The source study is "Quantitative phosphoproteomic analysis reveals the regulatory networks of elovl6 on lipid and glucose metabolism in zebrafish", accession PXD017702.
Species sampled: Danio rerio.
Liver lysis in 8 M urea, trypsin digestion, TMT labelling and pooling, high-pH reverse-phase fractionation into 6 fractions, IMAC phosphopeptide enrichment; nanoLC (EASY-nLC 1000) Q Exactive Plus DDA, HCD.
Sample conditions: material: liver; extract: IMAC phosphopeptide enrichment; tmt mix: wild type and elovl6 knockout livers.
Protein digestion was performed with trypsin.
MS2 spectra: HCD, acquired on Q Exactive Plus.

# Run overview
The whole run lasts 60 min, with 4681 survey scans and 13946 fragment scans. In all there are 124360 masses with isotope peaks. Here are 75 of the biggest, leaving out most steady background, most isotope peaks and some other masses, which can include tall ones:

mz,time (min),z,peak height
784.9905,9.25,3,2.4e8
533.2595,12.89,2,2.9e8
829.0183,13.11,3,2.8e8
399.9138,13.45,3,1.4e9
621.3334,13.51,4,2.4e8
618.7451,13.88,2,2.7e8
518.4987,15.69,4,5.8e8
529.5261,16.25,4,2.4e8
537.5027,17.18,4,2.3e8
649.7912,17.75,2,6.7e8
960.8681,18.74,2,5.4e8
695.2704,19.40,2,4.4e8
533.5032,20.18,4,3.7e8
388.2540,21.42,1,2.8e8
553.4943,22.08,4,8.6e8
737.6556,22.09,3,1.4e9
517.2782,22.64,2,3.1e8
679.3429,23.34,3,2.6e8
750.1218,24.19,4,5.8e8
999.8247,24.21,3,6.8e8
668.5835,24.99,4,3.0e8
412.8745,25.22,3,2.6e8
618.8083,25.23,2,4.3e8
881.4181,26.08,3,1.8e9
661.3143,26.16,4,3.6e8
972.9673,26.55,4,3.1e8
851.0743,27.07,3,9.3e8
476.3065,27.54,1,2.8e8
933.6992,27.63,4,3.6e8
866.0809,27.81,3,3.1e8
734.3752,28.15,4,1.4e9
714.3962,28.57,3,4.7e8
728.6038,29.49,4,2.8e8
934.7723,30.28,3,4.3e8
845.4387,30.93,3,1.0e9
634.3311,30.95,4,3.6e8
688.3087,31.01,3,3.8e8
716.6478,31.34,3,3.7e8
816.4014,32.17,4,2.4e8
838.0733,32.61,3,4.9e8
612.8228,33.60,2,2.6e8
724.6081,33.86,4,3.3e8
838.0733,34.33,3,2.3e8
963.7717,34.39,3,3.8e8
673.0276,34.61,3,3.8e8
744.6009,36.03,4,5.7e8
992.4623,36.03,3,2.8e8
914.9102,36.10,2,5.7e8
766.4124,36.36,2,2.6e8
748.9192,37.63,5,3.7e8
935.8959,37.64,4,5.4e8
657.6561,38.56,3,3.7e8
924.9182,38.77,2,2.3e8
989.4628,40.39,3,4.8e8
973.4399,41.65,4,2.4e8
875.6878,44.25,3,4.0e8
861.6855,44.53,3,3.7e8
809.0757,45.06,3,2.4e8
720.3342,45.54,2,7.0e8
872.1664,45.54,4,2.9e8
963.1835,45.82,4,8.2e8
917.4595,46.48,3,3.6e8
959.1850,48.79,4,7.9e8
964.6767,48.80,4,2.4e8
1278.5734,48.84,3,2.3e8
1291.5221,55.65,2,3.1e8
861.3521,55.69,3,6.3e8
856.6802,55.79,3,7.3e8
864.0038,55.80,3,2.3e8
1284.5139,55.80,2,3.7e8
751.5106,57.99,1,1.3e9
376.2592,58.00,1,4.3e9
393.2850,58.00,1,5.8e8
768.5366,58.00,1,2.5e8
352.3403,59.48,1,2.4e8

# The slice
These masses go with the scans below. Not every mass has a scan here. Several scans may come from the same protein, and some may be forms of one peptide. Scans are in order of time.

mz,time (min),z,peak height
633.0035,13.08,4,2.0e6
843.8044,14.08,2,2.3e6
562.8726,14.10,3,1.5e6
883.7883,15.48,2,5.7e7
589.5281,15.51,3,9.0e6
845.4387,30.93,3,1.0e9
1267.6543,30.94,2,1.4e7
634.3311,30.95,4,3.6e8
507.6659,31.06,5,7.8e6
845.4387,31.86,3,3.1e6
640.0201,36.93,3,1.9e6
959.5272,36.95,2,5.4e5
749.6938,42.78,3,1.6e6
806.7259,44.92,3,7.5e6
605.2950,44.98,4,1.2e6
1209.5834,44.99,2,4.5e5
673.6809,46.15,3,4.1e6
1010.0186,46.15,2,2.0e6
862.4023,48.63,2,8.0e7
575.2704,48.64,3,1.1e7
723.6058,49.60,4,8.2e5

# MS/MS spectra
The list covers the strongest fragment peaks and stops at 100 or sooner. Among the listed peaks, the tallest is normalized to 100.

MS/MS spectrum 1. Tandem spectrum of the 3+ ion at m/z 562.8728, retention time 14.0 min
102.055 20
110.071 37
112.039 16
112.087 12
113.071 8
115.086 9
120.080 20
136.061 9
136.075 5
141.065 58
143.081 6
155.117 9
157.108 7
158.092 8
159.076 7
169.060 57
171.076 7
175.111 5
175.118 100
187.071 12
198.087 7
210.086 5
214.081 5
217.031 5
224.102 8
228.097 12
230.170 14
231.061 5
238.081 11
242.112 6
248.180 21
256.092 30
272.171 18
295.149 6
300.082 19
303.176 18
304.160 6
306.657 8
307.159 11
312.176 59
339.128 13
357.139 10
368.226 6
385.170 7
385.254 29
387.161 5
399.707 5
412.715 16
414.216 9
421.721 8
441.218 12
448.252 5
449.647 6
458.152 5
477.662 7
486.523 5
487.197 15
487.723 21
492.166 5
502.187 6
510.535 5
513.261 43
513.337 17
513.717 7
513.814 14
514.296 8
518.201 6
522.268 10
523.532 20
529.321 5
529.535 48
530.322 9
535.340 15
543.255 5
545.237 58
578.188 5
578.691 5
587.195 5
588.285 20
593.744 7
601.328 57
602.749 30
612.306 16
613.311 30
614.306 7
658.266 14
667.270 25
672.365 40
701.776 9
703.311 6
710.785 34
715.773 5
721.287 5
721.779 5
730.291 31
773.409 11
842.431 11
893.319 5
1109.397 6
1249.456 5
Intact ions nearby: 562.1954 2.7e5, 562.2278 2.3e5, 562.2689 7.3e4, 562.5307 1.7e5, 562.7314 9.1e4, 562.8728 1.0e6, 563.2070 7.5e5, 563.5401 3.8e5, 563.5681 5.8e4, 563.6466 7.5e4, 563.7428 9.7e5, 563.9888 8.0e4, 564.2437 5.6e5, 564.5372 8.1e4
What it could be:
  (+42.01)-SGS(+79.97)EDDRDDFEHR: 85%
  (+42.01)-S(+79.97)GSEDDRDDFEHR: 10%
Peak assignments, taking the likeliest candidate:
102.055: a1
110.071: imm H
112.087: imm R-NH3
120.080: imm F
157.108: y1-H2O
158.092: y1-NH3
159.076: a2
169.060: b2-H2O
175.118: y1
187.071: b2
256.092: b3-H3PO4
295.149: y2-NH3
312.176: y2
387.161: internal-DDR
441.218: y3
487.723: y7++
502.187: internal-DDRD
545.237: y8++
588.285: y4
593.744: y9-H2O++
602.749: y9++
658.266: y10-H2O++
667.270: y10++
701.776: y11-H3PO4++
703.311: y5
730.291: y12-H3PO4++

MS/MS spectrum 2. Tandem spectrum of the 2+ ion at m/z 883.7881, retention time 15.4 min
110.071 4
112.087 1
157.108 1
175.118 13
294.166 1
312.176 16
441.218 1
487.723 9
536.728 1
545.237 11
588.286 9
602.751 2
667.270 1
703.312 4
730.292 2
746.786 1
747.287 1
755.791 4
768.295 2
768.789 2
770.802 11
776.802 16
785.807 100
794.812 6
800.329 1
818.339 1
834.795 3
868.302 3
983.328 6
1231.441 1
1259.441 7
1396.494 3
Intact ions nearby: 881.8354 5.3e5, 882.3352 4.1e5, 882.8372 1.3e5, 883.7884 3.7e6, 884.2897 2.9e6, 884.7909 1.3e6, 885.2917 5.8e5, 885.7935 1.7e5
Against scan 1, this peptide measures about 79.97 Da heavier. Recurring here: scan 1's y2, y3, y4, y5, y7++, y8++, y9++ and y10++.
What it could be:
  (+42.01)-S(+79.97)GS(+79.97)EDDRDDFEHR: 99%
Peak assignments:
110.071: imm H
112.087: imm R-NH3
157.108: y1-H2O
175.118: y1
294.166: y2-H2O
312.176: y2
441.218: y3
487.723: y7++
536.728: y8-NH3++
545.237: y8++
588.286: y4
602.751: y9++
667.270: y10++
703.312: y5
730.292: y12-H3PO4++
800.329: y6-H2O
818.339: y6
834.795: prec-H3PO4++

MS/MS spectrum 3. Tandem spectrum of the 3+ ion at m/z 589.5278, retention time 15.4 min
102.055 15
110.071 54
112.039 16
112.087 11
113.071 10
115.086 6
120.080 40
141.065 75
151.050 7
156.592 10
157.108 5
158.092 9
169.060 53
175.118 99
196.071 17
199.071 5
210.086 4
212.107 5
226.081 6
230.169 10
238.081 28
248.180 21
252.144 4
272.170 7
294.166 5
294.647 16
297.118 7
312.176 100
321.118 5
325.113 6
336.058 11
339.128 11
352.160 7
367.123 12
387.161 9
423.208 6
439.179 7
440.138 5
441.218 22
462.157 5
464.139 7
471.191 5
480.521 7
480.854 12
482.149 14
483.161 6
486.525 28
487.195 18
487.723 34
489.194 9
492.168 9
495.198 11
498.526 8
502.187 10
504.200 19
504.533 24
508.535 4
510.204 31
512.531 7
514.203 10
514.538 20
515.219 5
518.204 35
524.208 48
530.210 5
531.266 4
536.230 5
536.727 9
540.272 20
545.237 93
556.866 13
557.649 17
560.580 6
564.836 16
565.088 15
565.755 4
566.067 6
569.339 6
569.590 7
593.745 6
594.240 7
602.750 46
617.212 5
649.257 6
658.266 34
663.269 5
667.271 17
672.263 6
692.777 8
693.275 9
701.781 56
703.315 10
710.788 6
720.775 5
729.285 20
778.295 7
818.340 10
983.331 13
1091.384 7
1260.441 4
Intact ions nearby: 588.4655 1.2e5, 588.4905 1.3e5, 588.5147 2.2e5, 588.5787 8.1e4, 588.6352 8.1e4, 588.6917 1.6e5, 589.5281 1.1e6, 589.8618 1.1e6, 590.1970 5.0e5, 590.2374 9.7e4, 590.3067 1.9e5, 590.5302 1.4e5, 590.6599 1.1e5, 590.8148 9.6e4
Same neutral mass as scan 2, at another charge and at about the same time. Shared peaks include scan 2's y2, y3, y5, y6, y7++, y8++, y9++ and y10++.
What it could be:
  (+42.01)-S(+79.97)GS(+79.97)EDDRDDFEHR: 99%
Peak assignments:
102.055: imm E
110.071: imm H
112.087: imm R-NH3
120.080: imm F
156.592: y2++
157.108: y1-H2O
158.092: y1-NH3
169.060: b2-H3PO4
175.118: y1
212.107: y3-H2O++
294.166: y2-H2O
294.647: y4++
312.176: y2
336.058: b3-H3PO4
352.160: y5++
387.161: internal-DDR
423.208: y3-H2O
441.218: y3
487.723: y7++
502.187: internal-DDRD
536.230: y8-H2O++
536.727: y8-NH3++
545.237: y8++
556.866: prec-H3PO4+++
593.745: y9-H2O++
594.240: y9-NH3++
602.750: y9++
658.266: y10-H2O++
667.271: y10++
701.781: y11-H3PO4++
703.315: y5
818.340: y6

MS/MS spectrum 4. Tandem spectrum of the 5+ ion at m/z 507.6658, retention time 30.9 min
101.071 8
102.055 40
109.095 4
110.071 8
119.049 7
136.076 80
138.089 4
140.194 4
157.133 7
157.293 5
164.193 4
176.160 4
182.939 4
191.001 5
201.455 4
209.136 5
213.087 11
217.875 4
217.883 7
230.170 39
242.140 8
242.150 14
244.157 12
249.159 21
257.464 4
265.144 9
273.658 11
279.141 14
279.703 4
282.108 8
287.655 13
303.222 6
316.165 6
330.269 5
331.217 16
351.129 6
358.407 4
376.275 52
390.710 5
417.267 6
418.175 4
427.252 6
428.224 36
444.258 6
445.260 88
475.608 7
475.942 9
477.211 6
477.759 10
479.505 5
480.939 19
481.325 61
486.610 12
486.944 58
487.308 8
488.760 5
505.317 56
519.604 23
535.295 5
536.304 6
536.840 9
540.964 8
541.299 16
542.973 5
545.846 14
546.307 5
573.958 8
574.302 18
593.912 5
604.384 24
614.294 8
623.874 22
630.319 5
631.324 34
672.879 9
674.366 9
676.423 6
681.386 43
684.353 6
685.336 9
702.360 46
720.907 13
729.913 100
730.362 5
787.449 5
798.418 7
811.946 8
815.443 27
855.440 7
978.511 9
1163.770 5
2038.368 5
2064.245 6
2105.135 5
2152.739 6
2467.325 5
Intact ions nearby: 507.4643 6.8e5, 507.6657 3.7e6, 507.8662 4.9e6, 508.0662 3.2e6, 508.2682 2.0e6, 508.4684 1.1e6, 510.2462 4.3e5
What it could be:
  (+229.16)-TNEGALYPDS(+79.97)SEK(+229.16)VEK(+229.16): 60%
  (+229.16)-TNEGALYPDSS(+79.97)EK(+229.16)VEK(+229.16): 35%
Peak assignments, taking the likeliest candidate:
102.055: imm E
136.076: imm Y
213.087: internal-PD
230.170: intact tag
242.150: internal-GAL
244.157: y2-H2O++
303.222: a1
331.217: b1
376.275: y1
417.267: a2
427.252: b2-H2O
445.260: b2
481.325: y4++
487.308: y2-H2O
505.317: y2
519.604: y9+++
536.840: y5-H2O++
545.846: y5++
546.307: a3
573.958: y10+++
574.302: b3
604.384: y3
614.294: b4-NH3
623.874: y7-H3PO4++
631.324: b4
674.366: a5
681.386: y8-H3PO4++
684.353: b5-H2O
685.336: b5-NH3
702.360: b5
729.913: y9-H3PO4++
787.449: a6
798.418: b6-NH3
815.443: b6
978.511: b7

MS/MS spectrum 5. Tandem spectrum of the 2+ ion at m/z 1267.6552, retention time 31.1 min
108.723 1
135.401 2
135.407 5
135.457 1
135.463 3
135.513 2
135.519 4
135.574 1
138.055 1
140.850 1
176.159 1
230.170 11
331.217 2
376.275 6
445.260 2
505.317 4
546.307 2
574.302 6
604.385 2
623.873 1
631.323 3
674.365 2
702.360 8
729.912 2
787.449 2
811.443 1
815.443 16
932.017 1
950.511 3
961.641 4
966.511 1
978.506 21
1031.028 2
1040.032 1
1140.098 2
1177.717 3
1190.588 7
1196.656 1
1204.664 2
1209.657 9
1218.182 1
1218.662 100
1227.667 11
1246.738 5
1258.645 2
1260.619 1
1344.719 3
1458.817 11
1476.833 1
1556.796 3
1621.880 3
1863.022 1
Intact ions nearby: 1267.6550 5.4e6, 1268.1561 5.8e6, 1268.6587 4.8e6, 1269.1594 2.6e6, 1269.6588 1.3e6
What it could be:
  (+229.16)-TNEGALYPDS(+79.97)SEK(+229.16)VEK(+229.16): 95%
Peak assignments:
230.170: intact tag
331.217: b1
376.275: y1
445.260: b2
505.317: y2
546.307: a3
574.302: b3
604.385: y3
631.323: b4
674.365: a5
702.360: b5
729.912: y9-H3PO4++
787.449: a6
811.443: y10-H3PO4++
815.443: b6
932.017: y13-H3PO4++
950.511: a7
961.641: y4
966.511: b14-H3PO4++
978.506: b7
1031.028: b15-H3PO4++
1177.717: y6
1190.588: b9
1218.662: prec-H3PO4++
1246.738: y7-H3PO4
1258.645: prec-H2O++
1344.719: y7
1458.817: y9-H3PO4
1556.796: y9
1621.880: y10-H3PO4
1863.022: y13-H3PO4

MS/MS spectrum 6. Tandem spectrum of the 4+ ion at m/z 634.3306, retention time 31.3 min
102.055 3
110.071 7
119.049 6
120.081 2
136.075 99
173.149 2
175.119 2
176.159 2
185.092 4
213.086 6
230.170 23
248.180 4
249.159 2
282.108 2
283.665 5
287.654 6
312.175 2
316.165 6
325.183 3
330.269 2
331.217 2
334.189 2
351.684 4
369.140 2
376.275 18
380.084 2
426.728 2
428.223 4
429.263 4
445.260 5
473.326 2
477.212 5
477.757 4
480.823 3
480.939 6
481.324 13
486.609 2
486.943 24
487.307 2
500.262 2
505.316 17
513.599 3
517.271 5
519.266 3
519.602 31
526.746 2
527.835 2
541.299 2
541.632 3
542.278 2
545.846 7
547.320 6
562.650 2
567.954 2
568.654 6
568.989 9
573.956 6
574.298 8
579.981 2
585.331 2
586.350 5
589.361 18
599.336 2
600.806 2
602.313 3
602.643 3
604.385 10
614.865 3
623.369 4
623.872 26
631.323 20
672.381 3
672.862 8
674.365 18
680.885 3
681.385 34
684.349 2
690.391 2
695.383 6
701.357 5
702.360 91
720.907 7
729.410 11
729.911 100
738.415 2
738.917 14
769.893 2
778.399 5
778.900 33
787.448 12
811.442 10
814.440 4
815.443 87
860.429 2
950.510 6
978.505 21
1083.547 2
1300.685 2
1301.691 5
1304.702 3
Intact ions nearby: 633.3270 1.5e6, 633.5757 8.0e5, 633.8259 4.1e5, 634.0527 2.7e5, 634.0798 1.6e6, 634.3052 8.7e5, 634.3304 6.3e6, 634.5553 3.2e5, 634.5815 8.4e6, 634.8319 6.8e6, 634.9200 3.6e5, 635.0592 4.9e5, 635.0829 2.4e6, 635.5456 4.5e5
The same neutral mass as scan 5, at another charge and at about the same time. The peaks in common include that scan's b3, b4, b5, b6, b7, y1, y2 and y3.
What it could be:
  (+229.16)-TNEGALYPDS(+79.97)SEK(+229.16)VEK(+229.16): 90%
  (+229.16)-TNEGALYPDSS(+79.97)EK(+229.16)VEK(+229.16): 10%
Peak assignments, taking the likeliest candidate:
102.055: imm E
136.075: imm Y
185.092: internal-PD-CO
213.086: internal-PD
230.170: intact tag
331.217: b1
376.275: y1
380.084: internal-PDS(+79.97)
445.260: b2
481.324: y4++
487.307: y2-H2O
505.316: y2
519.602: y9+++
545.846: y5++
573.956: y10+++
574.298: b3
589.361: y6++
604.385: y3
623.872: y7-H3PO4++
631.323: b4
672.862: y7++
674.365: a5
681.385: y8-H3PO4++
684.349: b5-H2O
702.360: b5
729.911: y9-H3PO4++
769.893: y9-H2O++
778.900: y9++
787.448: a6
811.442: y10-H3PO4++
815.443: b6
860.429: y10++
950.510: a7
978.505: b7

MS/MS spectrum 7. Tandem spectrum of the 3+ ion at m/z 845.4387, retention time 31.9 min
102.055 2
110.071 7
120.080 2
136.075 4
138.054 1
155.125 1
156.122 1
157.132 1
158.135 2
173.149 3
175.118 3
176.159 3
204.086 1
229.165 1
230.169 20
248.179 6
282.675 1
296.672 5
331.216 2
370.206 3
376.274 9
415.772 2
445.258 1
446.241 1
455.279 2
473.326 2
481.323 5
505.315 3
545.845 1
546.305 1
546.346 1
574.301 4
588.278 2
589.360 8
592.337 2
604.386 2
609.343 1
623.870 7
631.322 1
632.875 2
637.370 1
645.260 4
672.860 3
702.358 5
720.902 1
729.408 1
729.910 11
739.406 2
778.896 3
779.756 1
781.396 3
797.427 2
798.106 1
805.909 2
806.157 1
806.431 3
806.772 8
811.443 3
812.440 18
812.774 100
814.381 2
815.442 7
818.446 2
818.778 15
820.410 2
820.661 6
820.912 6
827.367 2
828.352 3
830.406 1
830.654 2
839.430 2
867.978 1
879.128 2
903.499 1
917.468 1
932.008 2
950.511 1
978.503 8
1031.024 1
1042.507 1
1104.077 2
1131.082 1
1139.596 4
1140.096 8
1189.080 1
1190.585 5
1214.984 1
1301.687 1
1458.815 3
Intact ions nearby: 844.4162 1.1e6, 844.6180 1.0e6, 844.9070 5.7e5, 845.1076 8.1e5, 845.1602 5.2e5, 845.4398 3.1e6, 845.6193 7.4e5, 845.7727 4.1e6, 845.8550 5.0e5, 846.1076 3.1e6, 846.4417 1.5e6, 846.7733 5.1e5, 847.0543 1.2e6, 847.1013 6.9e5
The same neutral mass as scan 6, at another charge. Recurring here: scan 6's y1, y2, y3, y4++, y5++, y6++, y7++ and y9++.
What it could be:
  (+229.16)-TNEGALYPDS(+79.97)SEK(+229.16)VEK(+229.16): 70%
  (+229.16)-TNEGALYPDSS(+79.97)EK(+229.16)VEK(+229.16): 25%
Peak assignments, taking the likeliest candidate:
102.055: imm E
136.075: imm Y
230.169: intact tag
331.216: b1
376.274: y1
445.258: b2
481.323: y4++
505.315: y2
545.845: y5++
546.305: a3
546.346: y5++ isotope
574.301: b3
589.360: y6++
604.386: y3
623.870: y7-H3PO4++
631.322: b4
672.860: y7++
702.358: b5
729.910: y9-H3PO4++
778.896: y9++
797.427: b6-H2O
811.443: y10-H3PO4++
812.774: prec-H3PO4+++
815.442: b6
839.430: prec-H2O+++
867.978: y11-H3PO4++
903.499: y12-H3PO4++
932.008: y13-H3PO4++
950.511: a7
978.503: b7
1031.024: b15-H3PO4++
1190.585: b9
1458.815: y9-H3PO4

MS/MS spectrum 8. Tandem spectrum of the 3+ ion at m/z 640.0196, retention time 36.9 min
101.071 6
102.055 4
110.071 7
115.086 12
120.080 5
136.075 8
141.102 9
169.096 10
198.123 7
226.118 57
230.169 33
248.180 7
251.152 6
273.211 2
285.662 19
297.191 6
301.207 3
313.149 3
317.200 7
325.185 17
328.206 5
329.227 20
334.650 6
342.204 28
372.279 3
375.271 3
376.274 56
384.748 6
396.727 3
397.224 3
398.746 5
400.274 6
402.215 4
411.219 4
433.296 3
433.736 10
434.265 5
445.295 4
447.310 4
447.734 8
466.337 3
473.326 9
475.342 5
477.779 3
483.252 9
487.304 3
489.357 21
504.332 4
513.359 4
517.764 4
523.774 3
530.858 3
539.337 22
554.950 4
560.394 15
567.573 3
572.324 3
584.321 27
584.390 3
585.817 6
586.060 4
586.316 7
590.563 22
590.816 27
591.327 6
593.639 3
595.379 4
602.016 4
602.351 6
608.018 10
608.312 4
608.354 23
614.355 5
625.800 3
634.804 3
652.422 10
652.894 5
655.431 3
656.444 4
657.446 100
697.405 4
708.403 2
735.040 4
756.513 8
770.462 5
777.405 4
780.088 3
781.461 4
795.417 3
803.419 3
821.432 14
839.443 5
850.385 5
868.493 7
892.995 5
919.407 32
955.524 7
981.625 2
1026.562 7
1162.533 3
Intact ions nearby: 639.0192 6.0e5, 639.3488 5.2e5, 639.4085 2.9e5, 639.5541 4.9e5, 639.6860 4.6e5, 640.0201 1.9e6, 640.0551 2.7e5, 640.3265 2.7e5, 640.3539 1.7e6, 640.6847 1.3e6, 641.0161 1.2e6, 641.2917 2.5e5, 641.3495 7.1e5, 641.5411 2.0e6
What it could be:
  (+229.16)-SPTS(+79.97)PASPQVPALK(+229.16): 90%
  (+229.16)-SPT(+79.97)SPASPQVPALK(+229.16): 10%
Peak assignments, taking the likeliest candidate:
101.071: imm Q
230.169: intact tag
313.149: internal-SPQ
317.200: b1
325.185: internal-PQV
329.227: y4++
376.274: y1
487.304: a3
489.357: y2
560.394: y3
584.321: b4-H3PO4
657.446: y4
756.513: y5
839.443: b7-H3PO4
850.385: b6
919.407: b7-H2O
981.625: y7
1162.533: b9

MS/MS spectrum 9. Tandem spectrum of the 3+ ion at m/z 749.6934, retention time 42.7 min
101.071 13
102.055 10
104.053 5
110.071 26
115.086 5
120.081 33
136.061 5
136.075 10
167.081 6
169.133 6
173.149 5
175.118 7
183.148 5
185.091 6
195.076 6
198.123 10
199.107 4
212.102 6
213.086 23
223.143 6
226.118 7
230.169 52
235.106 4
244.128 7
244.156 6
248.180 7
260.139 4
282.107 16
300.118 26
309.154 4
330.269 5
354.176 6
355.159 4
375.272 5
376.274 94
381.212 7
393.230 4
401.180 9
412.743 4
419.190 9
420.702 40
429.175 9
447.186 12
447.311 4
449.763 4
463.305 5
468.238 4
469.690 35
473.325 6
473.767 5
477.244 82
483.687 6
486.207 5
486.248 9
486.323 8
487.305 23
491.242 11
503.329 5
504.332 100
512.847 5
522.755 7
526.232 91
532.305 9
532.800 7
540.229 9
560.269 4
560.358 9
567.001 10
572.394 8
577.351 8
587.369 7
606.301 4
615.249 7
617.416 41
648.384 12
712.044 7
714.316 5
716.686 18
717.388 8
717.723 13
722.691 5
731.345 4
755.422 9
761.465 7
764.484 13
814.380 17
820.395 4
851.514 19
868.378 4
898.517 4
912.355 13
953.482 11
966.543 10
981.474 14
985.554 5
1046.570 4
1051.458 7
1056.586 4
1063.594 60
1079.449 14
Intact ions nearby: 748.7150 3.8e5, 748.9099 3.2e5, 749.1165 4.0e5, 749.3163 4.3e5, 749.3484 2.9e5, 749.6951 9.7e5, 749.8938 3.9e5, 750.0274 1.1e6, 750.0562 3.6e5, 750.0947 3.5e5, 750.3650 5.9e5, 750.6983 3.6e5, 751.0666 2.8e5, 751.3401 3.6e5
What it could be:
  (+229.16)-Y(+79.97)S(+79.97)EVMALPDSFIQK(+229.16) with an M+1 precursor: 98%
Peak assignments:
101.071: imm Q
102.055: imm E
104.053: imm M
120.081: imm F
136.075: imm Y
230.169: intact tag
244.156: y2-NH3++
282.107: internal-PDS-H2O
300.118: internal-PDS
376.274: y1
447.186: internal-PDSF
486.323: y2-H2O
487.305: y2-NH3
504.332: y2
532.305: y7++
560.269: internal-PDSFI
617.416: y3
764.484: y4
851.514: y5
966.543: y6
1046.570: y7-NH3
1063.594: y7

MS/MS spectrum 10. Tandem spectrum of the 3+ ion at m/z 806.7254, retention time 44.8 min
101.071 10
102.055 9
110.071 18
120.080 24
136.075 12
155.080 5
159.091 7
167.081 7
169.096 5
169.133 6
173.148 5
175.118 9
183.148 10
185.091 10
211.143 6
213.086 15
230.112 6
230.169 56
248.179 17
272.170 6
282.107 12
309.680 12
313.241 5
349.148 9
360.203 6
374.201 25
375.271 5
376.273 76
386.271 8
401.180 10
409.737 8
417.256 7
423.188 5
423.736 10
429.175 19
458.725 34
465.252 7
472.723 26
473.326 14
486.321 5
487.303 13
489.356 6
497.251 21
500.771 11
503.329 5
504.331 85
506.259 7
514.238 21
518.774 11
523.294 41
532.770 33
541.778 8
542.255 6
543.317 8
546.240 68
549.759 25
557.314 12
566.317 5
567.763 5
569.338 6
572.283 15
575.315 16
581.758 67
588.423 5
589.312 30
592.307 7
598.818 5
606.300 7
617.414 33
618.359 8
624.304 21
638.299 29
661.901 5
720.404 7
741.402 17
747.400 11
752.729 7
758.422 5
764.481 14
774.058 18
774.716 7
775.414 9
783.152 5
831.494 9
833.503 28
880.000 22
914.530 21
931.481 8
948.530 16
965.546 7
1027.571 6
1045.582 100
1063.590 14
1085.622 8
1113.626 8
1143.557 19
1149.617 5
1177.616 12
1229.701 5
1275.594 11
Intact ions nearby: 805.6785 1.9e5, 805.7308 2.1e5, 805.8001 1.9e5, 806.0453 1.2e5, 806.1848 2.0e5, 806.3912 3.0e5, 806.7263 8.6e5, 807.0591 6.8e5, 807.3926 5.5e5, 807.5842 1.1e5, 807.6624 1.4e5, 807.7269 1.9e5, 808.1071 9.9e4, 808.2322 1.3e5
What it could be:
  (+229.16)-RYS(+79.97)EVM(+15.99)ALPDS(+79.97)FIQK(+229.16): 99%
Peak assignments:
101.071: imm Q
102.055: imm E
120.080: imm F
136.075: imm Y
183.148: internal-LP-CO
185.091: internal-PD-CO
211.143: internal-LP
213.086: internal-PD
230.169: intact tag
309.680: b3-H3PO4++
374.201: b4-H3PO4++
376.273: y1
386.271: b1
417.256: y5-H3PO4++
423.188: b4++
423.736: b5-H3PO4++
472.723: b5++
486.321: y2-H2O
487.303: y2-NH3
497.251: b6-H3PO4++
504.331: y2
523.294: y7-H3PO4++
532.770: b7-H3PO4++
546.240: b6++
572.283: y7++
581.758: b7++
589.312: b8-H3PO4++
617.414: y3
638.299: b8++
747.400: b4-H3PO4
764.481: y4
774.058: prec-H3PO4+++
833.503: y5-H3PO4
931.481: y5
948.530: y6-H3PO4
1045.582: y7-H3PO4
1143.557: y7
1177.616: b8-H3PO4
1229.701: y9-H3PO4
1275.594: b8

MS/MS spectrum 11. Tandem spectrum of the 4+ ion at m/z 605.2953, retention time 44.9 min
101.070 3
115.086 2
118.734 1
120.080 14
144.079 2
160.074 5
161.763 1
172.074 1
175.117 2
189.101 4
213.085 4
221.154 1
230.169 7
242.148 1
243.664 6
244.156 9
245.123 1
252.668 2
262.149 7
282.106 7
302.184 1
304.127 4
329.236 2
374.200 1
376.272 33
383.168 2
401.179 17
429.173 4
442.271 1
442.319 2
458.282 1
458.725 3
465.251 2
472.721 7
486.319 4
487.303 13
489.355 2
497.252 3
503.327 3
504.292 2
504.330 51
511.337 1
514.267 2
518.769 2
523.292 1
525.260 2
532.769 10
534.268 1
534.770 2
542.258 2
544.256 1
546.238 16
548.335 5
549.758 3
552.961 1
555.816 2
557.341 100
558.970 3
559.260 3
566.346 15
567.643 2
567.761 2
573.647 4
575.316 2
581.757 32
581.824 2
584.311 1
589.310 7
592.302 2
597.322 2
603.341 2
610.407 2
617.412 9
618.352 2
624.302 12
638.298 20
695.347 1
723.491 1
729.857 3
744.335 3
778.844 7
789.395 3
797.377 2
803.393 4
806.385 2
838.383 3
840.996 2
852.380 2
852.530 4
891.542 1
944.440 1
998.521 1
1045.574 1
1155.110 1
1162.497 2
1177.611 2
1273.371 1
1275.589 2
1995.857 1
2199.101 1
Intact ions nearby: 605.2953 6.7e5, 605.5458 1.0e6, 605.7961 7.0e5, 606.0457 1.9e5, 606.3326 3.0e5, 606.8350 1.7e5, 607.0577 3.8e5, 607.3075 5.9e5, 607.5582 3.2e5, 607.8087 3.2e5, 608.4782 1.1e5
Same neutral mass as scan 10, in a different charge state and at about the same time. The peaks in common include that scan's b5++, b6++, b7++, b8, b8++, y1, y2 and y3.
What it could be:
  (+229.16)-RYS(+79.97)EVM(+15.99)ALPDS(+79.97)FIQK(+229.16): 99%
Peak assignments:
101.070: imm Q
120.080: imm F
213.085: internal-PD
230.169: intact tag
242.148: internal-IQ
244.156: y2-NH3++
252.668: y2++
374.200: b4-H3PO4++
376.272: y1
472.721: b5++
486.319: y2-H2O
487.303: y2-NH3
497.252: b6-H3PO4++
504.330: y2
523.292: y7-H3PO4++
532.769: b7-H3PO4++
546.238: b6++
581.757: b7++
589.310: b8-H3PO4++
617.412: y3
618.352: b3-H3PO4
638.298: b8++
695.347: b10-H3PO4++
744.335: b10++
778.844: b11-H3PO4++
852.380: b12-H3PO4++
944.440: b5
1045.574: y7-H3PO4
1162.497: b7
1177.611: b8-H3PO4
1275.589: b8

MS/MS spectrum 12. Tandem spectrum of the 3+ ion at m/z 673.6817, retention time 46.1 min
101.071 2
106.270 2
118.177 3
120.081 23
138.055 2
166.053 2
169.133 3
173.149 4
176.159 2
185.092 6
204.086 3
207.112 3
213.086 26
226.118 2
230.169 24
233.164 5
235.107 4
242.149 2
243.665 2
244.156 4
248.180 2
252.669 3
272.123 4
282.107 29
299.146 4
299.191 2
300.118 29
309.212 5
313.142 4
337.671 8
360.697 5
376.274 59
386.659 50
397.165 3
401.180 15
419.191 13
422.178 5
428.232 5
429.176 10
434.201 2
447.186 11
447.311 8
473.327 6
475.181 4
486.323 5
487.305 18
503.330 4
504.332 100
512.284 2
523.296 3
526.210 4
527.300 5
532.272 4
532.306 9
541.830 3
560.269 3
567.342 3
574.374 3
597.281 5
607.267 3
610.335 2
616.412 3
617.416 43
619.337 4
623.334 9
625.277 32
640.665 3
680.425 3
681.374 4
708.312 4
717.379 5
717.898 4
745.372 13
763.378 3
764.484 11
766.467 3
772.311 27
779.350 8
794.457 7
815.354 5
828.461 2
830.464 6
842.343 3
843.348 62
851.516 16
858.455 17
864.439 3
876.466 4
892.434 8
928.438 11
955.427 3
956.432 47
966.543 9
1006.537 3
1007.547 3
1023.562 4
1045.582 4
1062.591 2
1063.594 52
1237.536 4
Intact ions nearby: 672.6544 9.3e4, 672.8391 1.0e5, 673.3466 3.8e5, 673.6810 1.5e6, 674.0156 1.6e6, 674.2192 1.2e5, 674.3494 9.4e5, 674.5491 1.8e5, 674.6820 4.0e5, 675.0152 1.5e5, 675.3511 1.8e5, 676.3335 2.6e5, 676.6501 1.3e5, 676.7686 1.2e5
Relative to scan 11, the neutral mass is about 399.13 Da lighter. Recurring here: scan 11's y1, y2, y2++ and y3.
What it could be:
  (+229.16)-S(+79.97)EVM(+15.99)ALPDSFIQK(+229.16): 99%
Peak assignments:
101.071: imm Q
120.081: imm F
185.092: internal-PD-CO
207.112: internal-SF-CO
213.086: internal-PD
230.169: intact tag
235.107: internal-SF
242.149: internal-IQ
244.156: y2-NH3++
252.669: y2++
282.107: internal-PDS-H2O
300.118: internal-PDS
309.212: y3++
376.274: y1
397.165: b1
428.232: b2-H3PO4
447.186: internal-EVM(+15.99)A
486.323: y2-H2O
487.305: y2-NH3
504.332: y2
523.296: y7-H2O++
526.210: b2
527.300: b3-H3PO4
532.306: y7++
560.269: internal-PDSFI
597.281: a3
607.267: b3-H2O
617.416: y3
625.277: b3
708.312: b4-CH4SO
745.372: b5-H3PO4
764.484: y4
772.311: b4
779.350: b5-CH4SO
815.354: a5
843.348: b5
851.516: y5
858.455: b6-H3PO4
892.434: b6-CH4SO
928.438: a6
956.432: b6
966.543: y6
1045.582: y7-H2O
1063.594: y7
1237.536: b9-H2O

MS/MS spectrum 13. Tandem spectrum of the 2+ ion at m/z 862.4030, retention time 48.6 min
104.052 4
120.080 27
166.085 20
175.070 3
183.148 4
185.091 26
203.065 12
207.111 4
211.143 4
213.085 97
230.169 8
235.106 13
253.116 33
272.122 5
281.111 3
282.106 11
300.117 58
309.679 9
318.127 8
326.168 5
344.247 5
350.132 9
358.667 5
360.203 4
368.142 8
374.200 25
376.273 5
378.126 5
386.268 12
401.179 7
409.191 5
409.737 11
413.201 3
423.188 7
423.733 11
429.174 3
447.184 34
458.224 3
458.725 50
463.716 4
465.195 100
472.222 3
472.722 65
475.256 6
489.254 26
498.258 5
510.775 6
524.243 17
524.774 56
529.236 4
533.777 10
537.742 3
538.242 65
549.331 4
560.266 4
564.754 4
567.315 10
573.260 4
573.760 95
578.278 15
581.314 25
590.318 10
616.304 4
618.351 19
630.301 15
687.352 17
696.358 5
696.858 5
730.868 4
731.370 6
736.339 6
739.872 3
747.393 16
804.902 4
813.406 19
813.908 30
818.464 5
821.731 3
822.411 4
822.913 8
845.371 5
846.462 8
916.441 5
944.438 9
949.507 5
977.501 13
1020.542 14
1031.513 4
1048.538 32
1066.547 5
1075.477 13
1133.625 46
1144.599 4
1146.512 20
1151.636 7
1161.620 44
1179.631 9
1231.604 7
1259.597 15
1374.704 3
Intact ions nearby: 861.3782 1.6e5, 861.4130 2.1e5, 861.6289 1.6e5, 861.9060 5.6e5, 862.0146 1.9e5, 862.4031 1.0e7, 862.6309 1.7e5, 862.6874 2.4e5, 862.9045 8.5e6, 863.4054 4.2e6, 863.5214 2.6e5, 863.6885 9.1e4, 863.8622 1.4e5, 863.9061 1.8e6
What it could be:
  (+229.16)-RYS(+79.97)EVMALPDSF: 99%
Peak assignments:
104.052: imm M
120.080: imm F
166.085: y1
175.070: internal-DS-CO
183.148: internal-LP-CO
185.091: internal-PD-CO
203.065: internal-DS
211.143: internal-LP
213.085: internal-PD
230.169: intact tag
235.106: y2-H2O
253.116: y2
282.106: internal-PDS-H2O
300.117: internal-PDS
326.168: internal-LPD
350.132: y3-H2O
368.142: y3
386.268: b1
413.201: internal-LPDS
447.184: y4-H2O
465.195: y4
489.254: b6-H3PO4++
524.774: b7-H3PO4++
529.236: b6-H2O++
538.242: b6++
549.331: b2
560.266: y5-H2O
564.754: b7-H2O++
573.760: b7++
578.278: y5
581.314: b8-H3PO4++
618.351: b3-H3PO4
630.301: b8++
687.352: b10-H3PO4++
730.868: b11-H3PO4++
731.370: b11-H3PO4++ isotope
736.339: b10++
747.393: b4-H3PO4
813.406: prec-H3PO4++
813.908: prec-H3PO4++ isotope
845.371: b4
846.462: b5-H3PO4
916.441: a5
944.438: b5
977.501: b6-H3PO4
1048.538: b7-H3PO4
1075.477: b6
1146.512: b7
1161.620: b8-H3PO4
1231.604: a8
1259.597: b8

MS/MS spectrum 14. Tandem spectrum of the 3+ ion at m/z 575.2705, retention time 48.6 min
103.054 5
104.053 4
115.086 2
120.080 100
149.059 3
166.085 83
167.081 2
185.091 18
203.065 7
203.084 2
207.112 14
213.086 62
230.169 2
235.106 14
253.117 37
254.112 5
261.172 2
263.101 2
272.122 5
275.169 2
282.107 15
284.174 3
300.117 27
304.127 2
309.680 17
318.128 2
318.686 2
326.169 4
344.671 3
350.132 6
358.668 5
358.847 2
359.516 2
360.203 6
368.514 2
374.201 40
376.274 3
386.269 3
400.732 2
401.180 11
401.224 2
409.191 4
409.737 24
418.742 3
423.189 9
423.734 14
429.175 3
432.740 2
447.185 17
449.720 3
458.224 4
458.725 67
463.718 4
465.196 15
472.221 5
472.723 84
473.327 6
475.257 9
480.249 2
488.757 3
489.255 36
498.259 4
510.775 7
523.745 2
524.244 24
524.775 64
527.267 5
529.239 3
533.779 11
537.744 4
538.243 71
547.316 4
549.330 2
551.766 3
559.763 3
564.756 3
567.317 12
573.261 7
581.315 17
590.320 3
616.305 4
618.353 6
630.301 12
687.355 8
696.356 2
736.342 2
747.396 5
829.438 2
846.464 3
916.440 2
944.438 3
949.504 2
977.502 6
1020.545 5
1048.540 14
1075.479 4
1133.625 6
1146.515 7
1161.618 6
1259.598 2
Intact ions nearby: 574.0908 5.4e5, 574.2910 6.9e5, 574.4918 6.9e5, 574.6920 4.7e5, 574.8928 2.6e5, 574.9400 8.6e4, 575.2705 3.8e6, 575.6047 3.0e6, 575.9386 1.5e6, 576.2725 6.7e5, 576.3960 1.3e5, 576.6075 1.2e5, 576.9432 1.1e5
The same neutral mass as scan 13, at another charge and at about the same time. The peaks in common include scan 13's b6++, b7, b8, b8++, b10++, y1, y2 and y4.
What it could be:
  (+229.16)-RYS(+79.97)EVMALPDSF: 99%
Peak assignments:
104.053: imm M
120.080: imm F
166.085: y1
185.091: internal-PD-CO
203.065: internal-DS
203.084: internal-MA
213.086: internal-PD
230.169: intact tag
235.106: y2-H2O
253.117: y2
275.169: b2++
282.107: internal-PDS-H2O
300.117: internal-PDS
309.680: b3-H3PO4++
326.169: internal-LPD
350.132: y3-H2O
358.668: b3++
374.201: b4-H3PO4++
386.269: b1
423.189: b4++
423.734: b5-H3PO4++
447.185: y4-H2O
463.718: b5-H2O++
465.196: y4
472.723: b5++
489.255: b6-H3PO4++
524.775: b7-H3PO4++
529.239: b6-H2O++
538.243: b6++
549.330: b2
564.756: b7-H2O++
581.315: b8-H3PO4++
618.353: b3-H3PO4
630.301: b8++
687.355: b10-H3PO4++
736.342: b10++
747.396: b4-H3PO4
846.464: b5-H3PO4
916.440: a5
944.438: b5
977.502: b6-H3PO4
1048.540: b7-H3PO4
1075.479: b6
1146.515: b7
1161.618: b8-H3PO4
1259.598: b8

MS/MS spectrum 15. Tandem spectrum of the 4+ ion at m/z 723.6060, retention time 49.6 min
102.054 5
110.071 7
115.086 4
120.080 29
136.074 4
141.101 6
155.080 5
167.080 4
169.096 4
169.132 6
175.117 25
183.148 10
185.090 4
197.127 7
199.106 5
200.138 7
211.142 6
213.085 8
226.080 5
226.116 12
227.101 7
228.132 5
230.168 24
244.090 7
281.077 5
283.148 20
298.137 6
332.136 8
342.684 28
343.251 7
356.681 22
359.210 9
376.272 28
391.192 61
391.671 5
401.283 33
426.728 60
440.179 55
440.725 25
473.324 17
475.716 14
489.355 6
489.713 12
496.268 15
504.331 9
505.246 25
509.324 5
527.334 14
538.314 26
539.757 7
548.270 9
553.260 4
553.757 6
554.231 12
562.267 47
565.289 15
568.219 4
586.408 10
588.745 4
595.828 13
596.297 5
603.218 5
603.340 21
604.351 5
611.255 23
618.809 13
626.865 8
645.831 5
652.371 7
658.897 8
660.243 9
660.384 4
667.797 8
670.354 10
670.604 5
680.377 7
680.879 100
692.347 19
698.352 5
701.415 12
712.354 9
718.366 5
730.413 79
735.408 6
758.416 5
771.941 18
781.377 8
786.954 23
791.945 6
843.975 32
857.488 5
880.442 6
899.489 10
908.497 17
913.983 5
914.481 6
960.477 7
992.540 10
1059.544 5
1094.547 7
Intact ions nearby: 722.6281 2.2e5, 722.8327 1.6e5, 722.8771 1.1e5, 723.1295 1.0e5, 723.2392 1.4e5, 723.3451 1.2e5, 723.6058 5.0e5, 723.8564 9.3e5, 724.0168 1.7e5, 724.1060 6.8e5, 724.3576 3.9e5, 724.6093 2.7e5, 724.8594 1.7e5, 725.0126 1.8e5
What it could be:
  (+229.16)-EHS(+79.97)FS(+79.97)VENLVGLDK(+229.16)DSDLLR: 99%
Peak assignments:
102.054: imm E
110.071: imm H
120.080: imm F
175.117: y1
200.138: internal-NL-CO
226.080: internal-EN-H2O
228.132: internal-NL
230.168: intact tag
244.090: internal-EN
283.148: b3-H3PO4++
332.136: b3++
356.681: b4-H3PO4++
359.210: b1
401.283: y3
440.179: b5-H3PO4++
489.713: b6-H3PO4++
496.268: b2
538.314: y7++
554.231: b7-H3PO4++
565.289: b3-H3PO4
595.828: y8++
603.218: b7++
603.340: y5
611.255: b8-H3PO4++
652.371: y9++
660.243: b8++
667.797: b9-H3PO4++
680.879: y10++
712.354: b4-H3PO4
718.366: y6
730.413: y11++
786.954: y12++
843.975: y13++
899.489: y14-H2O++
908.497: y14++
992.540: y16-H3PO4++

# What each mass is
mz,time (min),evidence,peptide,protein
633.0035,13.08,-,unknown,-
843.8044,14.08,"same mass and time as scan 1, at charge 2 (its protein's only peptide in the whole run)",(+42.01)-SGS(+79.97)EDDRDDFEHR (site uncertain),chd4a (rests on one peptide)
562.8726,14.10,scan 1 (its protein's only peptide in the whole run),(+42.01)-SGS(+79.97)EDDRDDFEHR (site uncertain),chd4a (rests on one peptide)
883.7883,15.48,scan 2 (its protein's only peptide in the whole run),(+42.01)-S(+79.97)GS(+79.97)EDDRDDFEHR,chd4a (rests on one peptide)
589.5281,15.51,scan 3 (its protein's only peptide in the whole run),(+42.01)-S(+79.97)GS(+79.97)EDDRDDFEHR,chd4a (rests on one peptide)
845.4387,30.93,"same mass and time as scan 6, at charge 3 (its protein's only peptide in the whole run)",(+229.16)-TNEGALYPDS(+79.97)SEK(+229.16)VEK(+229.16) (site uncertain),ferroxidase (Q7ZU12) (rests on one peptide)
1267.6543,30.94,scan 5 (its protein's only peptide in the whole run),(+229.16)-TNEGALYPDS(+79.97)SEK(+229.16)VEK(+229.16),ferroxidase (Q7ZU12) (rests on one peptide)
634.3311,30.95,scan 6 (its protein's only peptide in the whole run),(+229.16)-TNEGALYPDS(+79.97)SEK(+229.16)VEK(+229.16) (site uncertain),ferroxidase (Q7ZU12) (rests on one peptide)
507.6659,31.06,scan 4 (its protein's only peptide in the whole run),(+229.16)-TNEGALYPDS(+79.97)SEK(+229.16)VEK(+229.16) (site uncertain),ferroxidase (Q7ZU12) (rests on one peptide)
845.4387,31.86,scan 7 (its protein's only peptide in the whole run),(+229.16)-TNEGALYPDS(+79.97)SEK(+229.16)VEK(+229.16) (site uncertain),ferroxidase (Q7ZU12) (rests on one peptide)
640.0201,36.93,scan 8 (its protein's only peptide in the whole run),(+229.16)-SPTS(+79.97)PASPQVPALK(+229.16) (site uncertain),sox5 (rests on one peptide)
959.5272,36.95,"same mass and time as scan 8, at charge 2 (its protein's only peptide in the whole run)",(+229.16)-SPTS(+79.97)PASPQVPALK(+229.16) (site uncertain),sox5 (rests on one peptide)
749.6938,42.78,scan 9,(+229.16)-Y(+79.97)S(+79.97)EVMALPDSFIQK(+229.16) with an M+1 precursor,pklr
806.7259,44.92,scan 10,(+229.16)-RYS(+79.97)EVM(+15.99)ALPDS(+79.97)FIQK(+229.16),pklr
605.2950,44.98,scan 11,(+229.16)-RYS(+79.97)EVM(+15.99)ALPDS(+79.97)FIQK(+229.16),pklr
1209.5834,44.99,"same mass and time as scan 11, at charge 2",(+229.16)-RYS(+79.97)EVM(+15.99)ALPDS(+79.97)FIQK(+229.16),pklr
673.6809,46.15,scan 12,(+229.16)-S(+79.97)EVM(+15.99)ALPDSFIQK(+229.16),pklr
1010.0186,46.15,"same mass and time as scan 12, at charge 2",(+229.16)-S(+79.97)EVM(+15.99)ALPDSFIQK(+229.16),pklr
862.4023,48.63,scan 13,(+229.16)-RYS(+79.97)EVMALPDSF,pklr
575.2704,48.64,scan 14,(+229.16)-RYS(+79.97)EVMALPDSF,pklr
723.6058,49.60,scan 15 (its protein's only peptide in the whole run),(+229.16)-EHS(+79.97)FS(+79.97)VENLVGLDK(+229.16)DSDLLR,si:ch211-152p11.4 (rests on one peptide)

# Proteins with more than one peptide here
- Scans 9, 10, 11, 12, 13 and 14: 4 peptides of Pyruvate kinase (pklr, Q7SXK3). These scans cover residues 7-21 of its 538 residues.